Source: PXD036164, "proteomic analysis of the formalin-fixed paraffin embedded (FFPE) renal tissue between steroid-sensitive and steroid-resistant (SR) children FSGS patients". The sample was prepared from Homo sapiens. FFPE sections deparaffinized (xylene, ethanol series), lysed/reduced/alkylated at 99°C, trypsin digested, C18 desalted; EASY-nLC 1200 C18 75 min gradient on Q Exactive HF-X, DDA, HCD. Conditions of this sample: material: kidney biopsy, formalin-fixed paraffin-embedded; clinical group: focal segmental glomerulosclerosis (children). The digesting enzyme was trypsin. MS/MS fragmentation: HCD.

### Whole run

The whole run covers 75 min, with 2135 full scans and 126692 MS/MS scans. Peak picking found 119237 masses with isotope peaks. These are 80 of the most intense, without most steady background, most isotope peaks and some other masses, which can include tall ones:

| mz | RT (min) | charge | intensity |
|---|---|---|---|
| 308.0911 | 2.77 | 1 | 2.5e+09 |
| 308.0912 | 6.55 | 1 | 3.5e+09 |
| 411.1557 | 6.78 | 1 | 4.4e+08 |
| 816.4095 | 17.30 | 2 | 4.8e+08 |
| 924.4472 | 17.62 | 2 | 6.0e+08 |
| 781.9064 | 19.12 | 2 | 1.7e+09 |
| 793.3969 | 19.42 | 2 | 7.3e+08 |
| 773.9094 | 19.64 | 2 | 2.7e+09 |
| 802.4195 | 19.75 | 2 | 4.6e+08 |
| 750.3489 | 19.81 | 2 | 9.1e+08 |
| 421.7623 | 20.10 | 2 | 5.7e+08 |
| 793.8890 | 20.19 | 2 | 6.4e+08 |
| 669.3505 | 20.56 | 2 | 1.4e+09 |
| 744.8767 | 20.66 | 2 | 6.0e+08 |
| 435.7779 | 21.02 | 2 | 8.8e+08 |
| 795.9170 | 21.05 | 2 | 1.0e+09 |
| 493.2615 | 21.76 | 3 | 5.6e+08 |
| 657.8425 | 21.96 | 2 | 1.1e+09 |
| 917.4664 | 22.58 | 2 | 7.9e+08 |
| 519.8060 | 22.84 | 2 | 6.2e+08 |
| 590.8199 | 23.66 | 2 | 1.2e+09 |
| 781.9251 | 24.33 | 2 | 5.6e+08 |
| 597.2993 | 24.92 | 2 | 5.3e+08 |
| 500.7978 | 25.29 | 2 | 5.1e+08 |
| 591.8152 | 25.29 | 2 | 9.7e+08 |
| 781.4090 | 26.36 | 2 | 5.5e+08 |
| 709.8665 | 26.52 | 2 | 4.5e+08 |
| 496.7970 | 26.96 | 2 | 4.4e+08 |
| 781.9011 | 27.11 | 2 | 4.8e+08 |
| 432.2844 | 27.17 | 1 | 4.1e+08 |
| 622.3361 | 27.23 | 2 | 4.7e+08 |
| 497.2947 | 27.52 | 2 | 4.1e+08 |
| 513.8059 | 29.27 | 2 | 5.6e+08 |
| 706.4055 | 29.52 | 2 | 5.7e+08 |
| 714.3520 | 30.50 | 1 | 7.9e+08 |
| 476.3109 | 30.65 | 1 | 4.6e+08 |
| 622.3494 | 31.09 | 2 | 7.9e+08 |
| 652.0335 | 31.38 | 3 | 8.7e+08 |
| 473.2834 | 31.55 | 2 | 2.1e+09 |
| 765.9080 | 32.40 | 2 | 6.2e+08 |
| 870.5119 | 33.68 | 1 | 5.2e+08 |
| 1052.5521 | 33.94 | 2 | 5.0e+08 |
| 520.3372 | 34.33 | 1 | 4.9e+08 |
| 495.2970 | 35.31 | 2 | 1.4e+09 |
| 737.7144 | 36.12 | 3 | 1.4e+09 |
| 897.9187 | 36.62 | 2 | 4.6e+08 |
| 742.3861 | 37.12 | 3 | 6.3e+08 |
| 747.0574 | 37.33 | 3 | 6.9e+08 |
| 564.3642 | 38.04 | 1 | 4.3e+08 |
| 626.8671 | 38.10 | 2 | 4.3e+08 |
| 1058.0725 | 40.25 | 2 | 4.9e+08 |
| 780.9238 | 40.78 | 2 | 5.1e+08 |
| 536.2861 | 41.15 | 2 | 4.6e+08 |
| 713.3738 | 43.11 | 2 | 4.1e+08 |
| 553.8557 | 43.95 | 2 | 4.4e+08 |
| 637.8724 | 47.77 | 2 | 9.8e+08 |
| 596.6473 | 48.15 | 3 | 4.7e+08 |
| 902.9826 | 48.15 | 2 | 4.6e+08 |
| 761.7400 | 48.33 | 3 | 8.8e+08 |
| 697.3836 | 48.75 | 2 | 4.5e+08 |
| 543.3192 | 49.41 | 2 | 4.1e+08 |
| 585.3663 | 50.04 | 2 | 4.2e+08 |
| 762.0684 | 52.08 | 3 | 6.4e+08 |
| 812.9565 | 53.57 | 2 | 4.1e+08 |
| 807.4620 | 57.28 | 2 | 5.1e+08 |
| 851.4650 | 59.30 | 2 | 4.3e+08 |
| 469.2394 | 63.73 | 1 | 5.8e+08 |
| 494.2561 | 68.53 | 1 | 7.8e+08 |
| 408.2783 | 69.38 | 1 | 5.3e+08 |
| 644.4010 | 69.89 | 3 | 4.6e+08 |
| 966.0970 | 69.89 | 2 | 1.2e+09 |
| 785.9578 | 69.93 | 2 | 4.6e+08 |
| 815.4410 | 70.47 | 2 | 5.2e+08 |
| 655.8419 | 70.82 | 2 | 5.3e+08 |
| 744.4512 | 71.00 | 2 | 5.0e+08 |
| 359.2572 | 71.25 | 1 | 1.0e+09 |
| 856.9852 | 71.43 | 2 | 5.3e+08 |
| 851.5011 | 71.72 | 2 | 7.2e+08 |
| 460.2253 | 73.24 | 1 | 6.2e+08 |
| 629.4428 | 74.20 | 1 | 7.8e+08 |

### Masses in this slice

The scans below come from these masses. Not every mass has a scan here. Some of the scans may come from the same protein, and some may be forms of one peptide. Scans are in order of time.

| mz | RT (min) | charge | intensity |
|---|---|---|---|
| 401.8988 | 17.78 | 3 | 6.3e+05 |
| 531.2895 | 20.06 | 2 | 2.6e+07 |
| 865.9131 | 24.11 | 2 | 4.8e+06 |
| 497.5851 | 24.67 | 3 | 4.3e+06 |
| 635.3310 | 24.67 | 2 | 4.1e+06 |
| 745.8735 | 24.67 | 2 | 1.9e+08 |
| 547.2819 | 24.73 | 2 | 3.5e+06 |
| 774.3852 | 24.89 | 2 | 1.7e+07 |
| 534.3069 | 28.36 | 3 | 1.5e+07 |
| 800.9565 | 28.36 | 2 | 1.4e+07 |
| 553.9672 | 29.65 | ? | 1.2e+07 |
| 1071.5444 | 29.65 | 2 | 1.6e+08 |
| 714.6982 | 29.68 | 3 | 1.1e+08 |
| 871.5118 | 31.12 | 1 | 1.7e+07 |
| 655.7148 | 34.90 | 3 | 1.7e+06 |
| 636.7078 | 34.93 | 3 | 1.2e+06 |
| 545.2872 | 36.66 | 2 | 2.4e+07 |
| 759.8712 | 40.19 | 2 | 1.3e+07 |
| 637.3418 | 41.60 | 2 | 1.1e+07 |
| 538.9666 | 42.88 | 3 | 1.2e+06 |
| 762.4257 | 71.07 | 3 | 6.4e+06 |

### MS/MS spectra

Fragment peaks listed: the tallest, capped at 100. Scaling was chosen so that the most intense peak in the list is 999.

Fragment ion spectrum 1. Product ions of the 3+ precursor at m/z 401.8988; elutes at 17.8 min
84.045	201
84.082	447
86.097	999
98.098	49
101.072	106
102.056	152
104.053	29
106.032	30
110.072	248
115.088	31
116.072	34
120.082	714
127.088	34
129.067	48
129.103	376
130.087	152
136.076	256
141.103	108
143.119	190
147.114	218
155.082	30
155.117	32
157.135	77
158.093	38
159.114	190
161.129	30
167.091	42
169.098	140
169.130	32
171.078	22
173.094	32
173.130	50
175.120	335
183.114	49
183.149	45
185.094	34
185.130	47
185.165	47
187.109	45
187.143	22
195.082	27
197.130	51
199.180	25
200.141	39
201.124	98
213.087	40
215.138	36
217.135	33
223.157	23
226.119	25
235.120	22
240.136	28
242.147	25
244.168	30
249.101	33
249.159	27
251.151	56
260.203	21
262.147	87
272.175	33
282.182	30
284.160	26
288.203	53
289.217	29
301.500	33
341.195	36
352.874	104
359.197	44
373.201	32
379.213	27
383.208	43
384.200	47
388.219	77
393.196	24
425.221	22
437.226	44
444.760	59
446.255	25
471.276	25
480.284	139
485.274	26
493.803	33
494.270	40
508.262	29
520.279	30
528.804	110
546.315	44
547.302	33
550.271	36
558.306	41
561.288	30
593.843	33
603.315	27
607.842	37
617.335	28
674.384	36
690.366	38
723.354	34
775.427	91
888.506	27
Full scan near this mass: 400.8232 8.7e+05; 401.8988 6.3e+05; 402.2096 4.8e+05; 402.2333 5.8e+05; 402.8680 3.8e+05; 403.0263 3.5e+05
Peptide call: FPALTQEQK[Methyl]K
Estimated probability: 0.80
Lower-ranked matches: FPALTQE[Methyl]QKK - 0.10
Annotated peaks (best match): imm. E-H2O 84.05 | imm. K-NH3 84.08 | imm. L/I 86.10 | imm. Q 101.07 | imm. E 102.06 | imm. F 120.08 | y(1)-H2O 129.10 | y(1)-NH3 130.09 | y(1) 147.11 | a(2) 217.14 | int PAL 282.18 | y(9)+++ 352.87 | y(6)-H2O++ 379.21 | y(6)++ 388.22 | y(7)++ 444.76 | y(8)-H2O++ 471.28 | y(8)++ 480.28 | b(9)-H2O++ 520.28 | y(9)++ 528.80 | y(4) 546.32 | y(5) 674.38 | y(6) 775.43 | y(7) 888.51

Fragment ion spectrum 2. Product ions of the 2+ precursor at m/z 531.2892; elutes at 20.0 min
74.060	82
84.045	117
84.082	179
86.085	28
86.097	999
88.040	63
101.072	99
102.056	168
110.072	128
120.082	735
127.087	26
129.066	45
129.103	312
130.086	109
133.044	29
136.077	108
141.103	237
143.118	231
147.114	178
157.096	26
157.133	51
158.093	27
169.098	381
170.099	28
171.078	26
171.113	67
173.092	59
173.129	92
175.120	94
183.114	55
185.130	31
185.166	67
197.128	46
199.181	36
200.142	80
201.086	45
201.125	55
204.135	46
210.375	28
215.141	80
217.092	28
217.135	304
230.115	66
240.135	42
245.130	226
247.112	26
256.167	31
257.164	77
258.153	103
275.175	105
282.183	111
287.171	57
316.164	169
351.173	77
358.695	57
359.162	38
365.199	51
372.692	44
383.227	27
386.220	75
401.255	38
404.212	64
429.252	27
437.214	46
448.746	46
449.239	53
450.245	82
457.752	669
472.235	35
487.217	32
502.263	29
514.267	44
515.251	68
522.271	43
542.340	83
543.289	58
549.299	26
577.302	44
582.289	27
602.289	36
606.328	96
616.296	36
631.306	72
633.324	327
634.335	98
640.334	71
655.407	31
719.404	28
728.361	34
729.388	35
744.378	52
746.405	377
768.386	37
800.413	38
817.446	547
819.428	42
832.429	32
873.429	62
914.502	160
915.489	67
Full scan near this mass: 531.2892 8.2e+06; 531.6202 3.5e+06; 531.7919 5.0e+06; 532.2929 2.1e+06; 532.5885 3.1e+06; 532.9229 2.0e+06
Peptide call: FPALTQEQK
Estimated probability: 0.99
Annotated peaks: imm. T 74.06 | imm. E-H2O 84.05 | imm. K-NH3 84.08 | imm. L/I 86.10 | imm. Q 101.07 | imm. E 102.06 | imm. F 120.08 | y(1)-H2O 129.10 | y(1)-NH3 130.09 | int PA-CO 141.10 | y(1) 147.11 | int AL-CO 157.13 | int PA 169.10 | int AL 185.13 | int LT-H2O 197.13 | int LT 215.14 | a(2) 217.14 | int TQ 230.12 | b(2) 245.13 | y(2)-H2O 257.16 | y(2) 275.18 | int PAL 282.18 | b(3) 316.16 | y(6)-NH3++ 365.20 | a(4) 401.26 | y(3) 404.21 | b(4) 429.25 | y(8)-H2O++ 448.75 | y(8)-NH3++ 449.24 | y(8)++ 457.75 | int TQEQ 487.22 | y(4)-H2O 514.27 | y(4)-NH3 515.25 | y(5)-NH3 616.30 | y(5) 633.32 | int PALTQE 640.33 | y(6)-NH3 729.39 | y(6) 746.41 | y(7)-NH3 800.41 | y(7) 817.45 | y(8) 914.50
Further peaks fit a co-eluting peptide: NLHHELELGVVM[Oxidation]GK, 3+, precursor 531.29. Ions: y(2) 204.14 | y(3) 351.17 | y(6) 606.33 | b(6) 744.38 | b(7) 873.43

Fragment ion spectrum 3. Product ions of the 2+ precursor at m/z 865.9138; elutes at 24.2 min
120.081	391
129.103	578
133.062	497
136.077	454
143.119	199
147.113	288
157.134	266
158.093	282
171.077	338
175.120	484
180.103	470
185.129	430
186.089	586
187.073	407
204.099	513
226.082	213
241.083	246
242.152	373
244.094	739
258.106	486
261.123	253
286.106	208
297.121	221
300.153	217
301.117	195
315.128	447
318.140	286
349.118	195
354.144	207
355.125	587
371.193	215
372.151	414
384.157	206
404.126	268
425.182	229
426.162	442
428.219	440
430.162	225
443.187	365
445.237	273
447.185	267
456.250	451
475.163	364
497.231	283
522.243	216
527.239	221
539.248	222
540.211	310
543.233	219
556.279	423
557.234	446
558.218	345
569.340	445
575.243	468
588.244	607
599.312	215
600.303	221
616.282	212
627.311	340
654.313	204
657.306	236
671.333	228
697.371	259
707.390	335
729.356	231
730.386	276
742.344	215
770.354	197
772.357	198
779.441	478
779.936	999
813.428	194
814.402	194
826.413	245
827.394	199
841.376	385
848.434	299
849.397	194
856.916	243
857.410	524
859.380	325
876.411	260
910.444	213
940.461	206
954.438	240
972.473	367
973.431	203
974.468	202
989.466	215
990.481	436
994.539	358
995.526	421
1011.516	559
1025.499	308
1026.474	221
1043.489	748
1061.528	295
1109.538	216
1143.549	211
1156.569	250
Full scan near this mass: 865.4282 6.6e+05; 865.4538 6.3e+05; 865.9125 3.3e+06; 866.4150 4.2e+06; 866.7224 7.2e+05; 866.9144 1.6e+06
Peptide call: IADQC[Carbamidomethyl]PSSLAIQENAN
Estimated probability: 0.99
Annotated peaks: y(1) 133.06 | a(2) 157.13 | b(2) 185.13 | y(2)-H2O 186.09 | y(2)-NH3 187.07 | y(2) 204.10 | b(3) 300.15 | y(3)-NH3 301.12 | int ADQ 315.13 | y(3) 318.14 | int QEN-H2O 354.14 | int IQE 371.19 | int QEN 372.15 | int DQC[Carbamidomethyl] 404.13 | b(4) 428.22 | y(4)-NH3 430.16 | int QENA 443.19 | y(4) 447.19 | int ADQC[Carbamidomethyl] 475.16 | y(5)-H2O 557.23 | y(5)-NH3 558.22 | y(5) 575.24 | b(5) 588.24 | y(7)-NH3 742.34 | b(9)-H2O 954.44 | b(10)-NH3 1026.47 | b(10) 1043.49 | y(11) 1143.55 | b(11) 1156.57

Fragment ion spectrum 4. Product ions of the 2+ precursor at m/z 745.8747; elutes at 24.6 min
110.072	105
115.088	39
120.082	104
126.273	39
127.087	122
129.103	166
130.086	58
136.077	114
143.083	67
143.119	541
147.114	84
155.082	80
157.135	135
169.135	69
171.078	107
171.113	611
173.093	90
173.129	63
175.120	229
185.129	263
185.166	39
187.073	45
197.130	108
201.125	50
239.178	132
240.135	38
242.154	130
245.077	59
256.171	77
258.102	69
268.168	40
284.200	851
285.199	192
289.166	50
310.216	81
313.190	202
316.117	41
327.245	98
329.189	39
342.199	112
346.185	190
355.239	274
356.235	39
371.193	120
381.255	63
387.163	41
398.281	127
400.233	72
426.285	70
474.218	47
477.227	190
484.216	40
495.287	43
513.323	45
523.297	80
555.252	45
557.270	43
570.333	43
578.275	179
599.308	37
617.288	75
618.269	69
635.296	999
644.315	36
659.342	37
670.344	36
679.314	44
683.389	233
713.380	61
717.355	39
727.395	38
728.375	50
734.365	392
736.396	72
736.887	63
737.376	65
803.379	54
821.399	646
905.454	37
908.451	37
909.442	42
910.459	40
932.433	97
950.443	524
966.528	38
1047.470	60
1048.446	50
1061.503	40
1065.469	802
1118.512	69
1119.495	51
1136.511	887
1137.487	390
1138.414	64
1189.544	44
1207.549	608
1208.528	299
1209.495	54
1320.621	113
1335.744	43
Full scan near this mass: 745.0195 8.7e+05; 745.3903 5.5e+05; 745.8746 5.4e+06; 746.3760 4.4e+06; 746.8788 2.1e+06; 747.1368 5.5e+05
Peptide call: GILAADESVGTMGNR
Estimated probability: 0.99
Annotated peaks: int AA-CO 115.09 | int AA 143.08 | a(2) 143.12 | int LA-CO 157.14 | b(2) 171.11 | y(1) 175.12 | int LA 185.13 | int AD 187.07 | int DE 245.08 | b(3) 284.20 | y(2) 289.17 | int ADE 316.12 | y(3) 346.19 | b(4) 355.24 | int LAAD 371.19 | y(4) 477.23 | y(5) 578.28 | y(6)-H2O 617.29 | y(6)-NH3 618.27 | y(6) 635.30 | b(7) 670.34 | y(14)++ 717.36 | y(7) 734.37 | y(8)-H2O 803.38 | y(8) 821.40 | y(9)-H2O 932.43 | y(9) 950.44 | y(10)-NH3 1048.45 | y(10) 1065.47 | y(11) 1136.51 | y(12)-H2O 1189.54 | y(12) 1207.55 | y(13) 1320.62

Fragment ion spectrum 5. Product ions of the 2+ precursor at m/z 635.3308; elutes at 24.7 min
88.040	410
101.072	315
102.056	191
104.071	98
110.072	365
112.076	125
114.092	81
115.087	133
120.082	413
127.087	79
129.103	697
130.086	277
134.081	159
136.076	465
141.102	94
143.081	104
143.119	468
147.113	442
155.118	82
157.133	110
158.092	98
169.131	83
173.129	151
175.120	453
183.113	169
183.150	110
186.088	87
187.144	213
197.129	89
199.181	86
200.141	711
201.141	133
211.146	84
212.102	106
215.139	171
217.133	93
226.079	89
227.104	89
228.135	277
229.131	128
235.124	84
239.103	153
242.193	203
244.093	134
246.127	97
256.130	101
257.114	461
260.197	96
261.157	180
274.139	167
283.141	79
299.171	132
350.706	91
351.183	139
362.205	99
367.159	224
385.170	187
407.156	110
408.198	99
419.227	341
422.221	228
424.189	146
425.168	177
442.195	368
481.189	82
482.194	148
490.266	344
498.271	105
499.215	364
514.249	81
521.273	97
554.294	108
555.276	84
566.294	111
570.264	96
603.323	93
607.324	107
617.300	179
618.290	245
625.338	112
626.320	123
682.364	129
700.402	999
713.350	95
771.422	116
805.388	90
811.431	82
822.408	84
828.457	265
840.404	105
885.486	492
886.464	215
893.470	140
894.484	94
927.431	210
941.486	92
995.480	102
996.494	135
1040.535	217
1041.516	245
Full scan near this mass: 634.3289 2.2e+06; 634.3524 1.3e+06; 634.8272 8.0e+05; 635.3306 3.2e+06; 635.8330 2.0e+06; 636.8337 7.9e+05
Peptide call: [Formyl]-LDQGGAPLAGTNK
Estimated probability: 0.90
Annotated peaks: imm. D 88.04 | imm. Q 101.07 | a(1) 114.09 | y(1)-H2O 129.10 | y(1)-NH3 130.09 | y(1) 147.11 | int GGA 186.09 | b(2)-H2O 239.10 | b(2) 257.11 | y(2) 261.16 | int GGAP 283.14 | y(7)++ 350.71 | y(3) 362.21 | b(3)-H2O 367.16 | b(3) 385.17 | y(4) 419.23 | b(4)-H2O 424.19 | b(4)-NH3 425.17 | b(4) 442.20 | b(5)-NH3 482.19 | y(5) 490.27 | y(11)-H2O++ 498.27 | b(5) 499.22 | int PLAGTN 554.29 | parent-H2O++ 626.32 | y(7) 700.40 | y(9)-NH3 811.43 | y(9) 828.46 | y(10) 885.49

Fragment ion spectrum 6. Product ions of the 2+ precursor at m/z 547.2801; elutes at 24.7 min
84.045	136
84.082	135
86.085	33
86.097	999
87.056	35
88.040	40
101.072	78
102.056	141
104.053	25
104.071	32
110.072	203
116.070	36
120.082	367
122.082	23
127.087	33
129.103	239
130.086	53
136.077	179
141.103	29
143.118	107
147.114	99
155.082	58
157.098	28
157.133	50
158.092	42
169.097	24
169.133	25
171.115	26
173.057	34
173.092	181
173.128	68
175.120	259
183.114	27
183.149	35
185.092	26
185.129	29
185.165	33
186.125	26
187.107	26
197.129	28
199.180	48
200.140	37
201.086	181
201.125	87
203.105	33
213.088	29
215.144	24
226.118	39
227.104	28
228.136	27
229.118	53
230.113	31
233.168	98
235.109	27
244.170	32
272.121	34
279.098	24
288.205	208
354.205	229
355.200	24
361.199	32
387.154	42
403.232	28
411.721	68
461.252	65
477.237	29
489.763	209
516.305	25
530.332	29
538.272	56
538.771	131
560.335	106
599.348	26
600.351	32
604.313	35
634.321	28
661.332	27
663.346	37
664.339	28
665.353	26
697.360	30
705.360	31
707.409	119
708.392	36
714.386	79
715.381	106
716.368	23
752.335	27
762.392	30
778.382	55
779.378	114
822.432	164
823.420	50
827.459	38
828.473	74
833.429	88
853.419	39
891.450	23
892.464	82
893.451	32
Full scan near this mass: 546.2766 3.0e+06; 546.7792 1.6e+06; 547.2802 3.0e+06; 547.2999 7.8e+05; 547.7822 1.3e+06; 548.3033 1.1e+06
Peptide call: DGVDFGK[Methyl]WR
Estimated probability: 0.85
Annotated peaks: a(1) 88.04 | imm. F 120.08 | y(1)-NH3 158.09 | b(2) 173.06 | y(1) 175.12 | b(3) 272.12 | y(5)++ 354.21 | y(2) 361.20 | b(4) 387.15 | y(6)++ 411.72 | y(7)++ 461.25 | y(8)++ 489.76 | parent-H2O++ 538.27 | parent-NH3++ 538.77 | y(4) 560.34 | y(5) 707.41 | y(6) 822.43

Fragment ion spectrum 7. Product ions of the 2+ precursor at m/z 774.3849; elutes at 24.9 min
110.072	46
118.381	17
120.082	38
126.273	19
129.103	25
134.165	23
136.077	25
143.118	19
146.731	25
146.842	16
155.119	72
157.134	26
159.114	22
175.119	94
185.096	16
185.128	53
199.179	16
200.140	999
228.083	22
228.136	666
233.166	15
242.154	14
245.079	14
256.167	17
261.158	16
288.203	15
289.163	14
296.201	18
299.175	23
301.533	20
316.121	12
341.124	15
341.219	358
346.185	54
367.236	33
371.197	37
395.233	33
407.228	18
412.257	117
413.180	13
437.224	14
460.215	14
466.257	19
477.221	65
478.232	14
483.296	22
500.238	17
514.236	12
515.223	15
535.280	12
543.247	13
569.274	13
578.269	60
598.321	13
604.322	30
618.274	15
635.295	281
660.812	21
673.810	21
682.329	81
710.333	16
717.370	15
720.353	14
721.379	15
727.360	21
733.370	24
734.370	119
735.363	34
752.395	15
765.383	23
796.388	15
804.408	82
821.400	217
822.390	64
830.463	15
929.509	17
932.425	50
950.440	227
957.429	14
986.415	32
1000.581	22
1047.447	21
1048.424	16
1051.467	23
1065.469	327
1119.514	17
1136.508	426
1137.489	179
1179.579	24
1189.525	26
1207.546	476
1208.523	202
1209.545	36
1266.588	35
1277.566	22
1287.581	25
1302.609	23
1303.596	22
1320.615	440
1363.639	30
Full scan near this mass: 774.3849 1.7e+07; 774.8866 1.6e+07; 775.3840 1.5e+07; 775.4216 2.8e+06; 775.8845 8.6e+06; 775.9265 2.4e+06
Compared with scan 4, this peptide measures about 57.02 Da heavier. Recurring here: scan 4's y(7), y(8), y(9), y(10), y(11), y(12), y(13) and y(14)++. Moved by the same mass: scan 4's b(2) to 228.14, b(3) to 341.22, b(4) to 412.26, b(7) to 727.36.
Peptide call: [Carbamidomethyl]-GILAADESVGTMGNR
Estimated probability: 0.85
Annotated peaks: int LA-CO 157.13 | y(1) 175.12 | int LA 185.13 | a(2) 200.14 | b(2) 228.14 | int DE 245.08 | int LAA 256.17 | y(2) 289.16 | b(3) 341.22 | y(3) 346.19 | int LAAD 371.20 | b(4) 412.26 | y(4) 477.22 | b(5) 483.30 | y(5) 578.27 | b(6) 598.32 | y(6)-NH3 618.27 | y(6) 635.30 | y(13)++ 660.81 | y(14)++ 717.37 | b(7) 727.36 | y(7) 734.37 | parent-H2O++ 765.38 | b(8)-H2O 796.39 | y(8) 821.40 | y(9)-H2O 932.43 | y(9) 950.44 | y(10)-H2O 1047.45 | y(10) 1065.47 | y(11) 1136.51 | y(12)-H2O 1189.53 | y(12) 1207.55 | y(13)-H2O 1302.61 | y(13)-NH3 1303.60 | y(13) 1320.62

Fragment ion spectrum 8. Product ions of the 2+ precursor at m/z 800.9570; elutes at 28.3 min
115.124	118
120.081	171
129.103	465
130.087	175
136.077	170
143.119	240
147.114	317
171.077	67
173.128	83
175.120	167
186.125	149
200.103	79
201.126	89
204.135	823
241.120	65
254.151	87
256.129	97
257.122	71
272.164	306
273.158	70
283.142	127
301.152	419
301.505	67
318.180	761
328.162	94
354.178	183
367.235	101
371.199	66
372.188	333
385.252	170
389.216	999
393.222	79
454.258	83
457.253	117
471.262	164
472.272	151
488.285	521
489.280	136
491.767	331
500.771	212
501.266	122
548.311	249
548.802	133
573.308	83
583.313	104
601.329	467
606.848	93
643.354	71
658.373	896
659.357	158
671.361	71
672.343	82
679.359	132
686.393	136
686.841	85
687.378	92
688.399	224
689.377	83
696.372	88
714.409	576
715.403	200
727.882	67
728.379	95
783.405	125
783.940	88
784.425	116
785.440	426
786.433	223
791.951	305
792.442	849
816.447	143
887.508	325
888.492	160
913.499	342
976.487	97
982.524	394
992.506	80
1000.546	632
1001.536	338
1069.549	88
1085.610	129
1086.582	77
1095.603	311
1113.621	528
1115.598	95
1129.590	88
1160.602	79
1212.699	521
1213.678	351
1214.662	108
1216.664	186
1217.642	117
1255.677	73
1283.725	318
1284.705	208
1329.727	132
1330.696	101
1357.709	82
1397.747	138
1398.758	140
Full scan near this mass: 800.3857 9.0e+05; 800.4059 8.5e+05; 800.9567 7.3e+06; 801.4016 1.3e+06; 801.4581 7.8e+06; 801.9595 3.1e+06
Peptide call: K[Methyl]ELSEIAQSIVANGK
Estimated probability: 0.70
Lower-ranked matches: KE[Methyl]LSEIAQSIVANGK - 0.20
Annotated peaks (best match): a(1) 115.12 | y(1)-H2O 129.10 | y(1)-NH3 130.09 | y(1) 147.11 | int LS-CO 173.13 | y(2)-H2O 186.13 | int AQ 200.10 | int LS 201.13 | y(2) 204.14 | b(2)-H2O 254.15 | b(2) 272.16 | y(3)-NH3 301.15 | y(3) 318.18 | b(3)-H2O 367.24 | y(4)-NH3 372.19 | b(3) 385.25 | y(4) 389.22 | b(7)++ 393.22 | b(4)-H2O 454.26 | b(8)++ 457.25 | y(5)-NH3 471.26 | b(4) 472.27 | y(5) 488.29 | b(9)-H2O++ 491.77 | b(9)++ 500.77 | b(10)-H2O++ 548.31 | b(10)-NH3++ 548.80 | b(5)-H2O 583.31 | b(5) 601.33 | b(11)++ 606.85 | y(7)-NH3 671.36 | y(7) 688.40 | b(6) 714.41 | b(14)++ 727.88 | b(14)++ iso1 728.38 | b(7) 785.44 | parent-H2O++ 791.95 | parent-NH3++ 792.44 | y(8) 816.45 | y(9) 887.51 | b(8) 913.50 | b(9)-H2O 982.52 | b(9) 1000.55 | b(10)-H2O 1095.60 | b(10) 1113.62 | b(11) 1212.70 | y(12) 1216.66 | b(12) 1283.73 | y(13) 1329.73 | b(13) 1397.75 | b(13) iso1 1398.76

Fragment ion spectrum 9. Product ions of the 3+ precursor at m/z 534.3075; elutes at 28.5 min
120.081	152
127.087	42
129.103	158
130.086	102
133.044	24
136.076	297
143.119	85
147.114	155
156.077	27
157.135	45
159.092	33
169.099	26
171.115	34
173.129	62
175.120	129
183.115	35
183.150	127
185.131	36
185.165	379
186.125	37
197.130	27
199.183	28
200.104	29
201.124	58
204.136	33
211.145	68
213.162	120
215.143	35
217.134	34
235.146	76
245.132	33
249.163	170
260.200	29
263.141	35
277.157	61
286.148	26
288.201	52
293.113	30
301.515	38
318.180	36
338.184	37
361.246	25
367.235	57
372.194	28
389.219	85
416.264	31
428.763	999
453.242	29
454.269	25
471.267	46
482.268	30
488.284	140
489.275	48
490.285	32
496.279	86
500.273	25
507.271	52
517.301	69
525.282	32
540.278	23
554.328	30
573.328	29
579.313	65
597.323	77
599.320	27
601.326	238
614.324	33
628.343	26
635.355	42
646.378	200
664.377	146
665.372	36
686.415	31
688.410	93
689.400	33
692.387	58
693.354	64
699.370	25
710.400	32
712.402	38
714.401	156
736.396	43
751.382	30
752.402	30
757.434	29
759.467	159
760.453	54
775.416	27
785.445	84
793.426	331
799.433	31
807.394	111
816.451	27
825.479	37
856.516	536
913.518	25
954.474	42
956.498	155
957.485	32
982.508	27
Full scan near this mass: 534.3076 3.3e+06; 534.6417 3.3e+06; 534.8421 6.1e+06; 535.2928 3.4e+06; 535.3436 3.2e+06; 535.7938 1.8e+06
Peptide call: K[Methyl]ELSEIAQSIVANGK
Estimated probability: 0.75
Lower-ranked matches: KE[Methyl]LSEIAQSIVANGK - 0.10
Annotated peaks (best match): y(1)-H2O 129.10 | y(1)-NH3 130.09 | y(1) 147.11 | y(2)-H2O 186.13 | y(2) 204.14 | y(3) 318.18 | b(3)-H2O 367.24 | y(4)-NH3 372.19 | y(4) 389.22 | b(4)-H2O 454.27 | y(5)-NH3 471.27 | y(5) 488.28 | a(5) 573.33 | b(5) 601.33 | y(13)++ 665.37 | a(6) 686.42 | y(7) 688.41 | b(6) 714.40 | b(7) 785.45 | y(8)-NH3 799.43 | y(8) 816.45 | b(8) 913.52 | b(9)-H2O 982.51

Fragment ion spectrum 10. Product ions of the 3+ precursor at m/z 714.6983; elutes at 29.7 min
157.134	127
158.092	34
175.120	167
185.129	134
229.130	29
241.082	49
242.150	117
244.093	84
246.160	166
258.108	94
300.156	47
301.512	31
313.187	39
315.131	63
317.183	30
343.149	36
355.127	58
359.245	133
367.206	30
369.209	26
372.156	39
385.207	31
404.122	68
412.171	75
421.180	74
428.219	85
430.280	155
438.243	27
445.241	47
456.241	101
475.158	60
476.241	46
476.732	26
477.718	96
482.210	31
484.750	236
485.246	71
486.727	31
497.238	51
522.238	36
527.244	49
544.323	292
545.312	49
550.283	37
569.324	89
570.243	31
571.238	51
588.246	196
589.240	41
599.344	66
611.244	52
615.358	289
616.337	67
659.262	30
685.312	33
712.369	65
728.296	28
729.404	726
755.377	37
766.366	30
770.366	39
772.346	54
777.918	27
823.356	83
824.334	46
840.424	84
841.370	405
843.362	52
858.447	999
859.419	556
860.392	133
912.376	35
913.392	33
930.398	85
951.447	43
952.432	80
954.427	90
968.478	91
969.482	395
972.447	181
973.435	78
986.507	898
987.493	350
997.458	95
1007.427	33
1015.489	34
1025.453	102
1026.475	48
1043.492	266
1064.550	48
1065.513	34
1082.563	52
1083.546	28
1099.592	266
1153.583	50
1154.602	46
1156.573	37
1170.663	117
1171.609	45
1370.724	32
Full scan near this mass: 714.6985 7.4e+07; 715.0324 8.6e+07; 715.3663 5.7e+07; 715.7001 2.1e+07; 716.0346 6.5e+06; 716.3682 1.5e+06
Compared with scan 3, this peptide measures about 411.26 Da heavier. Recurring here: that scan's b(2), b(3), b(4), b(5), b(10) and b(11). Shifted by that mass: scan 3's y(1) to 544.32 (y(5) here), y(2) to 615.36 (y(6) here), y(3) to 729.40 (y(7) here), y(4) to 858.45 (y(8) here), y(5) to 986.51 (y(9) here).
Peptide call: IADQC[Carbamidomethyl]PSSLAIQENANALAR
Estimated probability: 0.99
Annotated peaks: a(2) 157.13 | y(1)-NH3 158.09 | y(1) 175.12 | b(2) 185.13 | y(2)-NH3 229.13 | int IQ 242.15 | int DQ 244.09 | y(2) 246.16 | int QE 258.11 | b(3) 300.16 | int AIQ 313.19 | int ADQ 315.13 | y(3) 359.25 | int QEN 372.16 | int PSSL 385.21 | int DQC[Carbamidomethyl] 404.12 | b(4) 428.22 | y(4) 430.28 | y(9)-H2O++ 484.75 | y(9)-NH3++ 485.25 | y(5) 544.32 | b(5)-H2O 570.24 | b(5) 588.25 | y(6) 615.36 | y(7)-NH3 712.37 | y(7) 729.40 | y(15)++ 777.92 | y(8)-H2O 840.42 | y(8) 858.45 | b(9)-H2O 954.43 | y(9)-NH3 969.48 | b(9) 972.45 | y(9) 986.51 | a(10) 1015.49 | b(10)-NH3 1026.48 | b(10) 1043.49 | y(10)-NH3 1082.56 | y(10) 1099.59 | y(11)-NH3 1153.58 | b(11) 1156.57 | y(13) 1370.72

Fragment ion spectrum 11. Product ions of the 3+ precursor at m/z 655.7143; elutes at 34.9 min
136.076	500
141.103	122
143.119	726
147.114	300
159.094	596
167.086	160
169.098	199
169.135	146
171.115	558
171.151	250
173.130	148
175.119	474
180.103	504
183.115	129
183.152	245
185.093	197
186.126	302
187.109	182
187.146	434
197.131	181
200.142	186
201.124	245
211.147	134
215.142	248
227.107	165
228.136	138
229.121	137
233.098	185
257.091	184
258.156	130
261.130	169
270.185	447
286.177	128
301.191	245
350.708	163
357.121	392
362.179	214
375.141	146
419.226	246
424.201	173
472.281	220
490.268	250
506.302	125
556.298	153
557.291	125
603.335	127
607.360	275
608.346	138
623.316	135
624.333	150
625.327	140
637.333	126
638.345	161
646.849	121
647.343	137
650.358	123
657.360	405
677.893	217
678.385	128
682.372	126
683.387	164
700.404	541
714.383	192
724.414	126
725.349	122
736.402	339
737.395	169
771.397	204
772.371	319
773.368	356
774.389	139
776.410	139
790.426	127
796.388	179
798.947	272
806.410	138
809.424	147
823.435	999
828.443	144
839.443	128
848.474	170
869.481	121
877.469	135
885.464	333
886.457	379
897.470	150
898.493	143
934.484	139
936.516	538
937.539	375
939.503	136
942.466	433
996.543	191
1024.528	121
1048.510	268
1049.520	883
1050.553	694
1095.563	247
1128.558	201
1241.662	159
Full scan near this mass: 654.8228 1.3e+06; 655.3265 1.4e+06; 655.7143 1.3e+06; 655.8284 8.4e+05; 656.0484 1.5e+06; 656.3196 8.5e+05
Relative to scan 5, this peptide measures about 695.47 Da heavier. The peaks in common include scan 5's y(1), y(4), y(5), y(7), y(7)++ and y(9).
Peptide call: GIVVGIK[Carbamidomethyl]LDQGGAPLAGTNK
Estimated probability: 0.60
Lower-ranked matches: GIVVGIKLD[Carbamidomethyl]QGGAPLAGTNK - 0.10
Annotated peaks (best match): a(2) 143.12 | y(1) 147.11 | b(2) 171.12 | b(3) 270.19 | y(7)++ 350.71 | y(4) 419.23 | y(5) 490.27 | y(6) 603.34 | y(7)-NH3 683.39 | y(7) 700.40 | y(16)-NH3++ 790.43 | y(16)++ 798.95 | y(9) 828.44 | y(17)++ 848.47 | y(10) 885.46 | y(12) 1128.56 | y(13) 1241.66

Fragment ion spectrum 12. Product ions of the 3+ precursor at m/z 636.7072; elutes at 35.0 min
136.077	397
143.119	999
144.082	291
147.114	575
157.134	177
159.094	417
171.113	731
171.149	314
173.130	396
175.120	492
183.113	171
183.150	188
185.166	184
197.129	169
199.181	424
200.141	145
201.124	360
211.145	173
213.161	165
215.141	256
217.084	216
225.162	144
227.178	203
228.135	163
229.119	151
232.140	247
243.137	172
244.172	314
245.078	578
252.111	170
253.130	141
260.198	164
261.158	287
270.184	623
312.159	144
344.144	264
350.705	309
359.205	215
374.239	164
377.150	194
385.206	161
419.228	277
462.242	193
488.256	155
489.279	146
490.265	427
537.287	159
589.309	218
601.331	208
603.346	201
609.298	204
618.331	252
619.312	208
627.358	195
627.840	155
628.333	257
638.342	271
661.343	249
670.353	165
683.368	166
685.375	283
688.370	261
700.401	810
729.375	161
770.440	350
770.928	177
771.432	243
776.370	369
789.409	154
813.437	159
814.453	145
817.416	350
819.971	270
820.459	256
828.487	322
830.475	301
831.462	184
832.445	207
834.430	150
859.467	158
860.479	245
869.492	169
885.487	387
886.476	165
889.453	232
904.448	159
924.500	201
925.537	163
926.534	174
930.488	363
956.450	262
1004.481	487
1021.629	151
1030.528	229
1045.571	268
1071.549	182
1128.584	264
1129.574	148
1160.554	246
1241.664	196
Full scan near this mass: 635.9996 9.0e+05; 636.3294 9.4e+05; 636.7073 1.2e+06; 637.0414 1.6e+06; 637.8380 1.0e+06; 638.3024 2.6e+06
Relative to scan 5, this peptide measures about 638.45 Da heavier. The peaks in common include scan 5's y(1), y(2), y(4), y(5), y(7), y(7)++ and y(10).
Peptide call: GIVVGIKLDQGGAPLAGTNK
Estimated probability: 0.99
Annotated peaks: a(2) 143.12 | y(1) 147.11 | b(2) 171.11 | y(2) 261.16 | b(3) 270.18 | y(7)++ 350.71 | y(4) 419.23 | y(5) 490.27 | y(6) 603.35 | y(7)-NH3 683.37 | y(14)++ 685.38 | y(7) 700.40 | y(16)++ 770.44 | y(8) 771.43 | y(17)++ 819.97 | y(18)-H2O++ 860.48 | y(18)++ 869.49 | y(10) 885.49 | y(12) 1128.58 | y(13) 1241.66
Further peaks fit a co-eluting peptide: LGVDLDAQTWR, 2+, precursor 637.34. Ions: y(1) 175.12 | y(5) 661.34 | y(6) 776.37 | y(7) 889.45 | y(8) 1004.48

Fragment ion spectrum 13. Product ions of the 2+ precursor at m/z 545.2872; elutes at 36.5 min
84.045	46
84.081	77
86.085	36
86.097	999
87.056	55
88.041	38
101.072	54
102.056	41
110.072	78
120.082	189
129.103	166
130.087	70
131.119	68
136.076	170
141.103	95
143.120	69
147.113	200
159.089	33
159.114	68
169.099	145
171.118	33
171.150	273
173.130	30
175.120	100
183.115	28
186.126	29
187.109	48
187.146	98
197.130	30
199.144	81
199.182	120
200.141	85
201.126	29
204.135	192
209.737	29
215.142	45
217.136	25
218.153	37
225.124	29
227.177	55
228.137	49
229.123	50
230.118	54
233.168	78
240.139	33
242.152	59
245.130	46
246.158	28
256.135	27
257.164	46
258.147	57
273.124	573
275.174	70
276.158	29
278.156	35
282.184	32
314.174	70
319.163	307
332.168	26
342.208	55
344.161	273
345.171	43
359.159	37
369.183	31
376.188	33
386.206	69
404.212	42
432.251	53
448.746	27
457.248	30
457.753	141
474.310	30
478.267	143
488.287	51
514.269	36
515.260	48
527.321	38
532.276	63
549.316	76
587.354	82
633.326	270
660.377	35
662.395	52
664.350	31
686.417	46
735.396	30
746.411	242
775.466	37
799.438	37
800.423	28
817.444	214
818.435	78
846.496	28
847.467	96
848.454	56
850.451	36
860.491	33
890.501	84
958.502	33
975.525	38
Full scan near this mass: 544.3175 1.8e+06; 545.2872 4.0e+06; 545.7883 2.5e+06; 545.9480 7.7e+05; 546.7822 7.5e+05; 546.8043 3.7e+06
Compared with scan 2, this peptide measures about 28.00 Da heavier. Shared peaks include that scan's y(1), y(2), y(3), y(5), y(6), y(7) and y(8)++. Shifted by that mass: scan 2's b(2) to 273.12, b(3) to 344.16, b(4) to 457.25.
Peptide call: [Formyl]-FPALTQEQK
Estimated probability: 0.80
Annotated peaks: imm. E-H2O 84.05 | imm. K-NH3 84.08 | imm. L/I 86.10 | imm. Q 101.07 | imm. E 102.06 | imm. F 120.08 | y(1)-H2O 129.10 | y(1)-NH3 130.09 | int PA-CO 141.10 | y(1) 147.11 | int PA 169.10 | int LT-CO 187.15 | int LT-H2O 197.13 | int LT 215.14 | a(2) 245.13 | y(2)-H2O 257.16 | y(2)-NH3 258.15 | b(2) 273.12 | y(2) 275.17 | int PAL 282.18 | b(3) 344.16 | int TQE 359.16 | y(3)-H2O 386.21 | y(3) 404.21 | y(8)-H2O++ 448.75 | b(4) 457.25 | y(8)++ 457.75 | y(4)-H2O 514.27 | y(4) 532.28 | y(5) 633.33 | y(6) 746.41 | y(7)-H2O 799.44 | y(7)-NH3 800.42 | y(7) 817.44

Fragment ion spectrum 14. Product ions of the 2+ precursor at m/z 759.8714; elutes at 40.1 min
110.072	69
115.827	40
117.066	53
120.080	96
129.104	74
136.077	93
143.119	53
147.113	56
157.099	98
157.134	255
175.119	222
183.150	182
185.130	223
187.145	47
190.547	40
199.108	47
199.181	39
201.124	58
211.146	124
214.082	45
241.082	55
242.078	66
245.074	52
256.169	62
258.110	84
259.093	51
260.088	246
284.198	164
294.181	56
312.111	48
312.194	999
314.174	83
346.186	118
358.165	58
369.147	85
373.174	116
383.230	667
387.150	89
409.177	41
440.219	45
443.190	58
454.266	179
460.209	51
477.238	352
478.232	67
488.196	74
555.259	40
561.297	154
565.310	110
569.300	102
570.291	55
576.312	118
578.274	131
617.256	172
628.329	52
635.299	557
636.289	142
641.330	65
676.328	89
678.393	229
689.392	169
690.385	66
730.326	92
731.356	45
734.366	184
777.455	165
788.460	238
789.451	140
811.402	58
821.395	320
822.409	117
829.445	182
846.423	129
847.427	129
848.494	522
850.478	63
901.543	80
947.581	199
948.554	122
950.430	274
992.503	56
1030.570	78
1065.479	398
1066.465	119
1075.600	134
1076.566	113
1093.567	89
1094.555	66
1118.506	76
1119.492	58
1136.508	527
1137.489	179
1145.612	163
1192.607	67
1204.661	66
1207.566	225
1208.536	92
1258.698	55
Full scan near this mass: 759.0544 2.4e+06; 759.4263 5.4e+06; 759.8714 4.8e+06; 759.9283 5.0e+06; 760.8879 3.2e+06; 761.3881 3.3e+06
Relative to scan 4, this peptide measures about 27.99 Da heavier. Shared peaks include scan 4's y(5), y(6), y(7), y(8), y(9), y(10), y(11) and y(12). Shifted by that mass: that scan's b(2) to 199.11, b(3) to 312.19, b(4) to 383.23.
Peptide call: [Formyl]-GILAADESVGTMGNR
Estimated probability: 0.90
Annotated peaks: y(1) 175.12 | b(2) 199.11 | int LAA 256.17 | int AAD 258.11 | a(3) 284.20 | b(3)-H2O 294.18 | b(3) 312.19 | y(3) 346.19 | int ESVG 373.17 | b(4) 383.23 | int AADE 387.15 | b(5) 454.27 | b(6) 569.30 | y(5) 578.27 | y(6) 635.30 | y(7) 734.37 | y(8) 821.40 | y(9) 950.43 | y(10) 1065.48 | y(11)-H2O 1118.51 | y(11)-NH3 1119.49 | y(11) 1136.51 | y(12) 1207.57

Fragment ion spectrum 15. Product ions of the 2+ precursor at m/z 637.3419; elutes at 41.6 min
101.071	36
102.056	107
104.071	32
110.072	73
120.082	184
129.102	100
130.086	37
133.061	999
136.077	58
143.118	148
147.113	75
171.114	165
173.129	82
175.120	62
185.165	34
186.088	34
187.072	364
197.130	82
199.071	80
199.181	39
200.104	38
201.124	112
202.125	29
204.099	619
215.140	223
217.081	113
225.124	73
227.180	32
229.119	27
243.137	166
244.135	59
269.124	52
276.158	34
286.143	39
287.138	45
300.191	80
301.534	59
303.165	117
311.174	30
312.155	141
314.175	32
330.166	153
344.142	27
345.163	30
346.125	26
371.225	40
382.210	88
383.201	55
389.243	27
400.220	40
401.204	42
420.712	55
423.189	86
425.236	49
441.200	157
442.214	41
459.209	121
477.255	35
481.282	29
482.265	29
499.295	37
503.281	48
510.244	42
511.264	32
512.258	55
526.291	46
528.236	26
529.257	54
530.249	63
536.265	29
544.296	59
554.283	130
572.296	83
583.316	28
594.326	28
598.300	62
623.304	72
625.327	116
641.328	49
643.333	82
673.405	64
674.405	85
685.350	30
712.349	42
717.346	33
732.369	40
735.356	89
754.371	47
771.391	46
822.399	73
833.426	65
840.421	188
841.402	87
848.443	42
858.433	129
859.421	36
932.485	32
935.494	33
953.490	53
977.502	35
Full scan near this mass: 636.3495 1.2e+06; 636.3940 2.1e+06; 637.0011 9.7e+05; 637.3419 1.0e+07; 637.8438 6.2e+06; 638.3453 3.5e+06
Peptide call: ELSEIAQSIVAN
Estimated probability: 0.99
Annotated peaks: imm. Q 101.07 | a(1) 102.06 | y(1) 133.06 | int VA-CO 143.12 | int VA 171.11 | int LS-CO 173.13 | y(2)-H2O 186.09 | y(2)-NH3 187.07 | int SE-H2O 199.07 | int AQ 200.10 | int LS 201.12 | int LS iso1 202.13 | y(2) 204.10 | a(2) 215.14 | int SE 217.08 | b(2)-H2O 225.12 | b(2) 243.14 | int AQS-H2O 269.12 | y(3)-NH3 286.14 | int AQS 287.14 | int SIV 300.19 | y(3) 303.17 | b(3)-H2O 312.16 | int EIA 314.18 | b(3) 330.17 | int IAQS 400.22 | int SEIA 401.20 | b(4)-H2O 441.20 | b(4) 459.21 | y(5) 503.28 | a(5) 544.30 | b(5)-H2O 554.28 | b(5) 572.30 | b(6)-H2O 625.33 | b(6) 643.33 | y(7)-NH3 685.35 | b(7)-NH3 754.37 | b(7) 771.39 | b(8)-H2O 840.42 | b(8)-NH3 841.40 | b(8) 858.43 | b(9)-H2O 953.49

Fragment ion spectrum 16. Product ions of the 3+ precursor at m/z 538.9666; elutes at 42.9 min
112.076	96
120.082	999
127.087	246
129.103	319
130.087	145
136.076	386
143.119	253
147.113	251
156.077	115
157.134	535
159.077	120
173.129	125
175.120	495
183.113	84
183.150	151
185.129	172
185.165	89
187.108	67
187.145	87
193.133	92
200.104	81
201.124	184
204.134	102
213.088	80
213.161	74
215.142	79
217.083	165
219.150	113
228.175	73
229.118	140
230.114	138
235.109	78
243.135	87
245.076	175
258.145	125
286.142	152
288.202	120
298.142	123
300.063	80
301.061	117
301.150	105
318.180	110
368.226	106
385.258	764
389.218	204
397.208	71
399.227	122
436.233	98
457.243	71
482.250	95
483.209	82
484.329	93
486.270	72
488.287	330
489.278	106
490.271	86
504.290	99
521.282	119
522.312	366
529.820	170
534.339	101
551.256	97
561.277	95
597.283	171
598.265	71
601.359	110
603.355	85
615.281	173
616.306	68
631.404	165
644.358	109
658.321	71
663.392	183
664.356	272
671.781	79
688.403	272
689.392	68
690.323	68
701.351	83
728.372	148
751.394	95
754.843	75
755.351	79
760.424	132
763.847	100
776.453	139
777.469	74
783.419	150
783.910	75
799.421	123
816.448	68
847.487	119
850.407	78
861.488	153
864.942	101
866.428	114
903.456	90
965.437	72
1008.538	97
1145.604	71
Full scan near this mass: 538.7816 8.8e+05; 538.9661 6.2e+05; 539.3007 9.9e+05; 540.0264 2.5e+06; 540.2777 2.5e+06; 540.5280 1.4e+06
Peptide call: K[Formyl]ELSEIAQSIVANGK
Estimated probability: 0.80
Lower-ranked matches: [Formyl]-KELSEIAQSIVANGK - 0.05
Annotated peaks (best match): a(1) 129.10 | y(1)-NH3 130.09 | y(1) 147.11 | y(2)-NH3 187.11 | y(2) 204.13 | a(2) 258.15 | b(2) 286.14 | y(3)-NH3 301.15 | y(3) 318.18 | y(4) 389.22 | b(3) 399.23 | y(5) 488.29 | b(5)-H2O 597.28 | b(5)-NH3 598.27 | y(6) 601.36 | y(7) 688.40 | b(6) 728.37 | b(7) 799.42 | y(8) 816.45

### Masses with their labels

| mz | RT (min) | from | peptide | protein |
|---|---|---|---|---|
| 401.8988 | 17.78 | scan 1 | FPALTQEQK[Methyl]K (site uncertain) | ALDOB |
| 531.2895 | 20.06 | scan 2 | FPALTQEQK | ALDOB |
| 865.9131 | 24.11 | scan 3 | IADQC[Carbamidomethyl]PSSLAIQENAN | ALDOB |
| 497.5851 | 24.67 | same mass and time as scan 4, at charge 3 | GILAADESVGTMGNR | ALDOB |
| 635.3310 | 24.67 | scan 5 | [Formyl]-LDQGGAPLAGTNK | ALDOB |
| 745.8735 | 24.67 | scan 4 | GILAADESVGTMGNR | ALDOB |
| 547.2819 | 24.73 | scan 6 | DGVDFGK[Methyl]WR | ALDOB |
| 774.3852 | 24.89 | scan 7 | [Carbamidomethyl]-GILAADESVGTMGNR | ALDOB |
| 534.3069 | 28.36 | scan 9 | K[Methyl]ELSEIAQSIVANGK (site uncertain) | ALDOB |
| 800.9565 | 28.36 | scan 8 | K[Methyl]ELSEIAQSIVANGK (site uncertain) | ALDOB |
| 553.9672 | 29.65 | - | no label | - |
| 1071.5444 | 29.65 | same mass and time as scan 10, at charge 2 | IADQC[Carbamidomethyl]PSSLAIQENANALAR | ALDOB |
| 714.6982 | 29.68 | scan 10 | IADQC[Carbamidomethyl]PSSLAIQENANALAR | ALDOB |
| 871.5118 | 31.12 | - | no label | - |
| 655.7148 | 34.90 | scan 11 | GIVVGIK[Carbamidomethyl]LDQGGAPLAGTNK (uncertain) | ALDOB, if the peptide is right |
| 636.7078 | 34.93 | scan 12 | GIVVGIKLDQGGAPLAGTNK | ALDOB |
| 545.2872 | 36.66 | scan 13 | [Formyl]-FPALTQEQK (uncertain) | ALDOB, if the peptide is right |
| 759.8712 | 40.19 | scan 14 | [Formyl]-GILAADESVGTMGNR | ALDOB |
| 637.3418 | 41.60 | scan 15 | ELSEIAQSIVAN | ALDOB |
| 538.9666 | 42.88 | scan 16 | K[Formyl]ELSEIAQSIVANGK (site uncertain) | ALDOB |
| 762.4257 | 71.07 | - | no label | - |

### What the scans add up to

- Scans 1, 2, 3, 4, 5, 6, 7, 8, 9, 10, 12, 14, 15 and 16: 10 peptides of Fructose-bisphosphate aldolase B (ALDOB, P05062). These scans cover residues 5-43, 102-121, 141-149 and 154-173 of its 364 residues. Scans 11 and 13 may belong here too.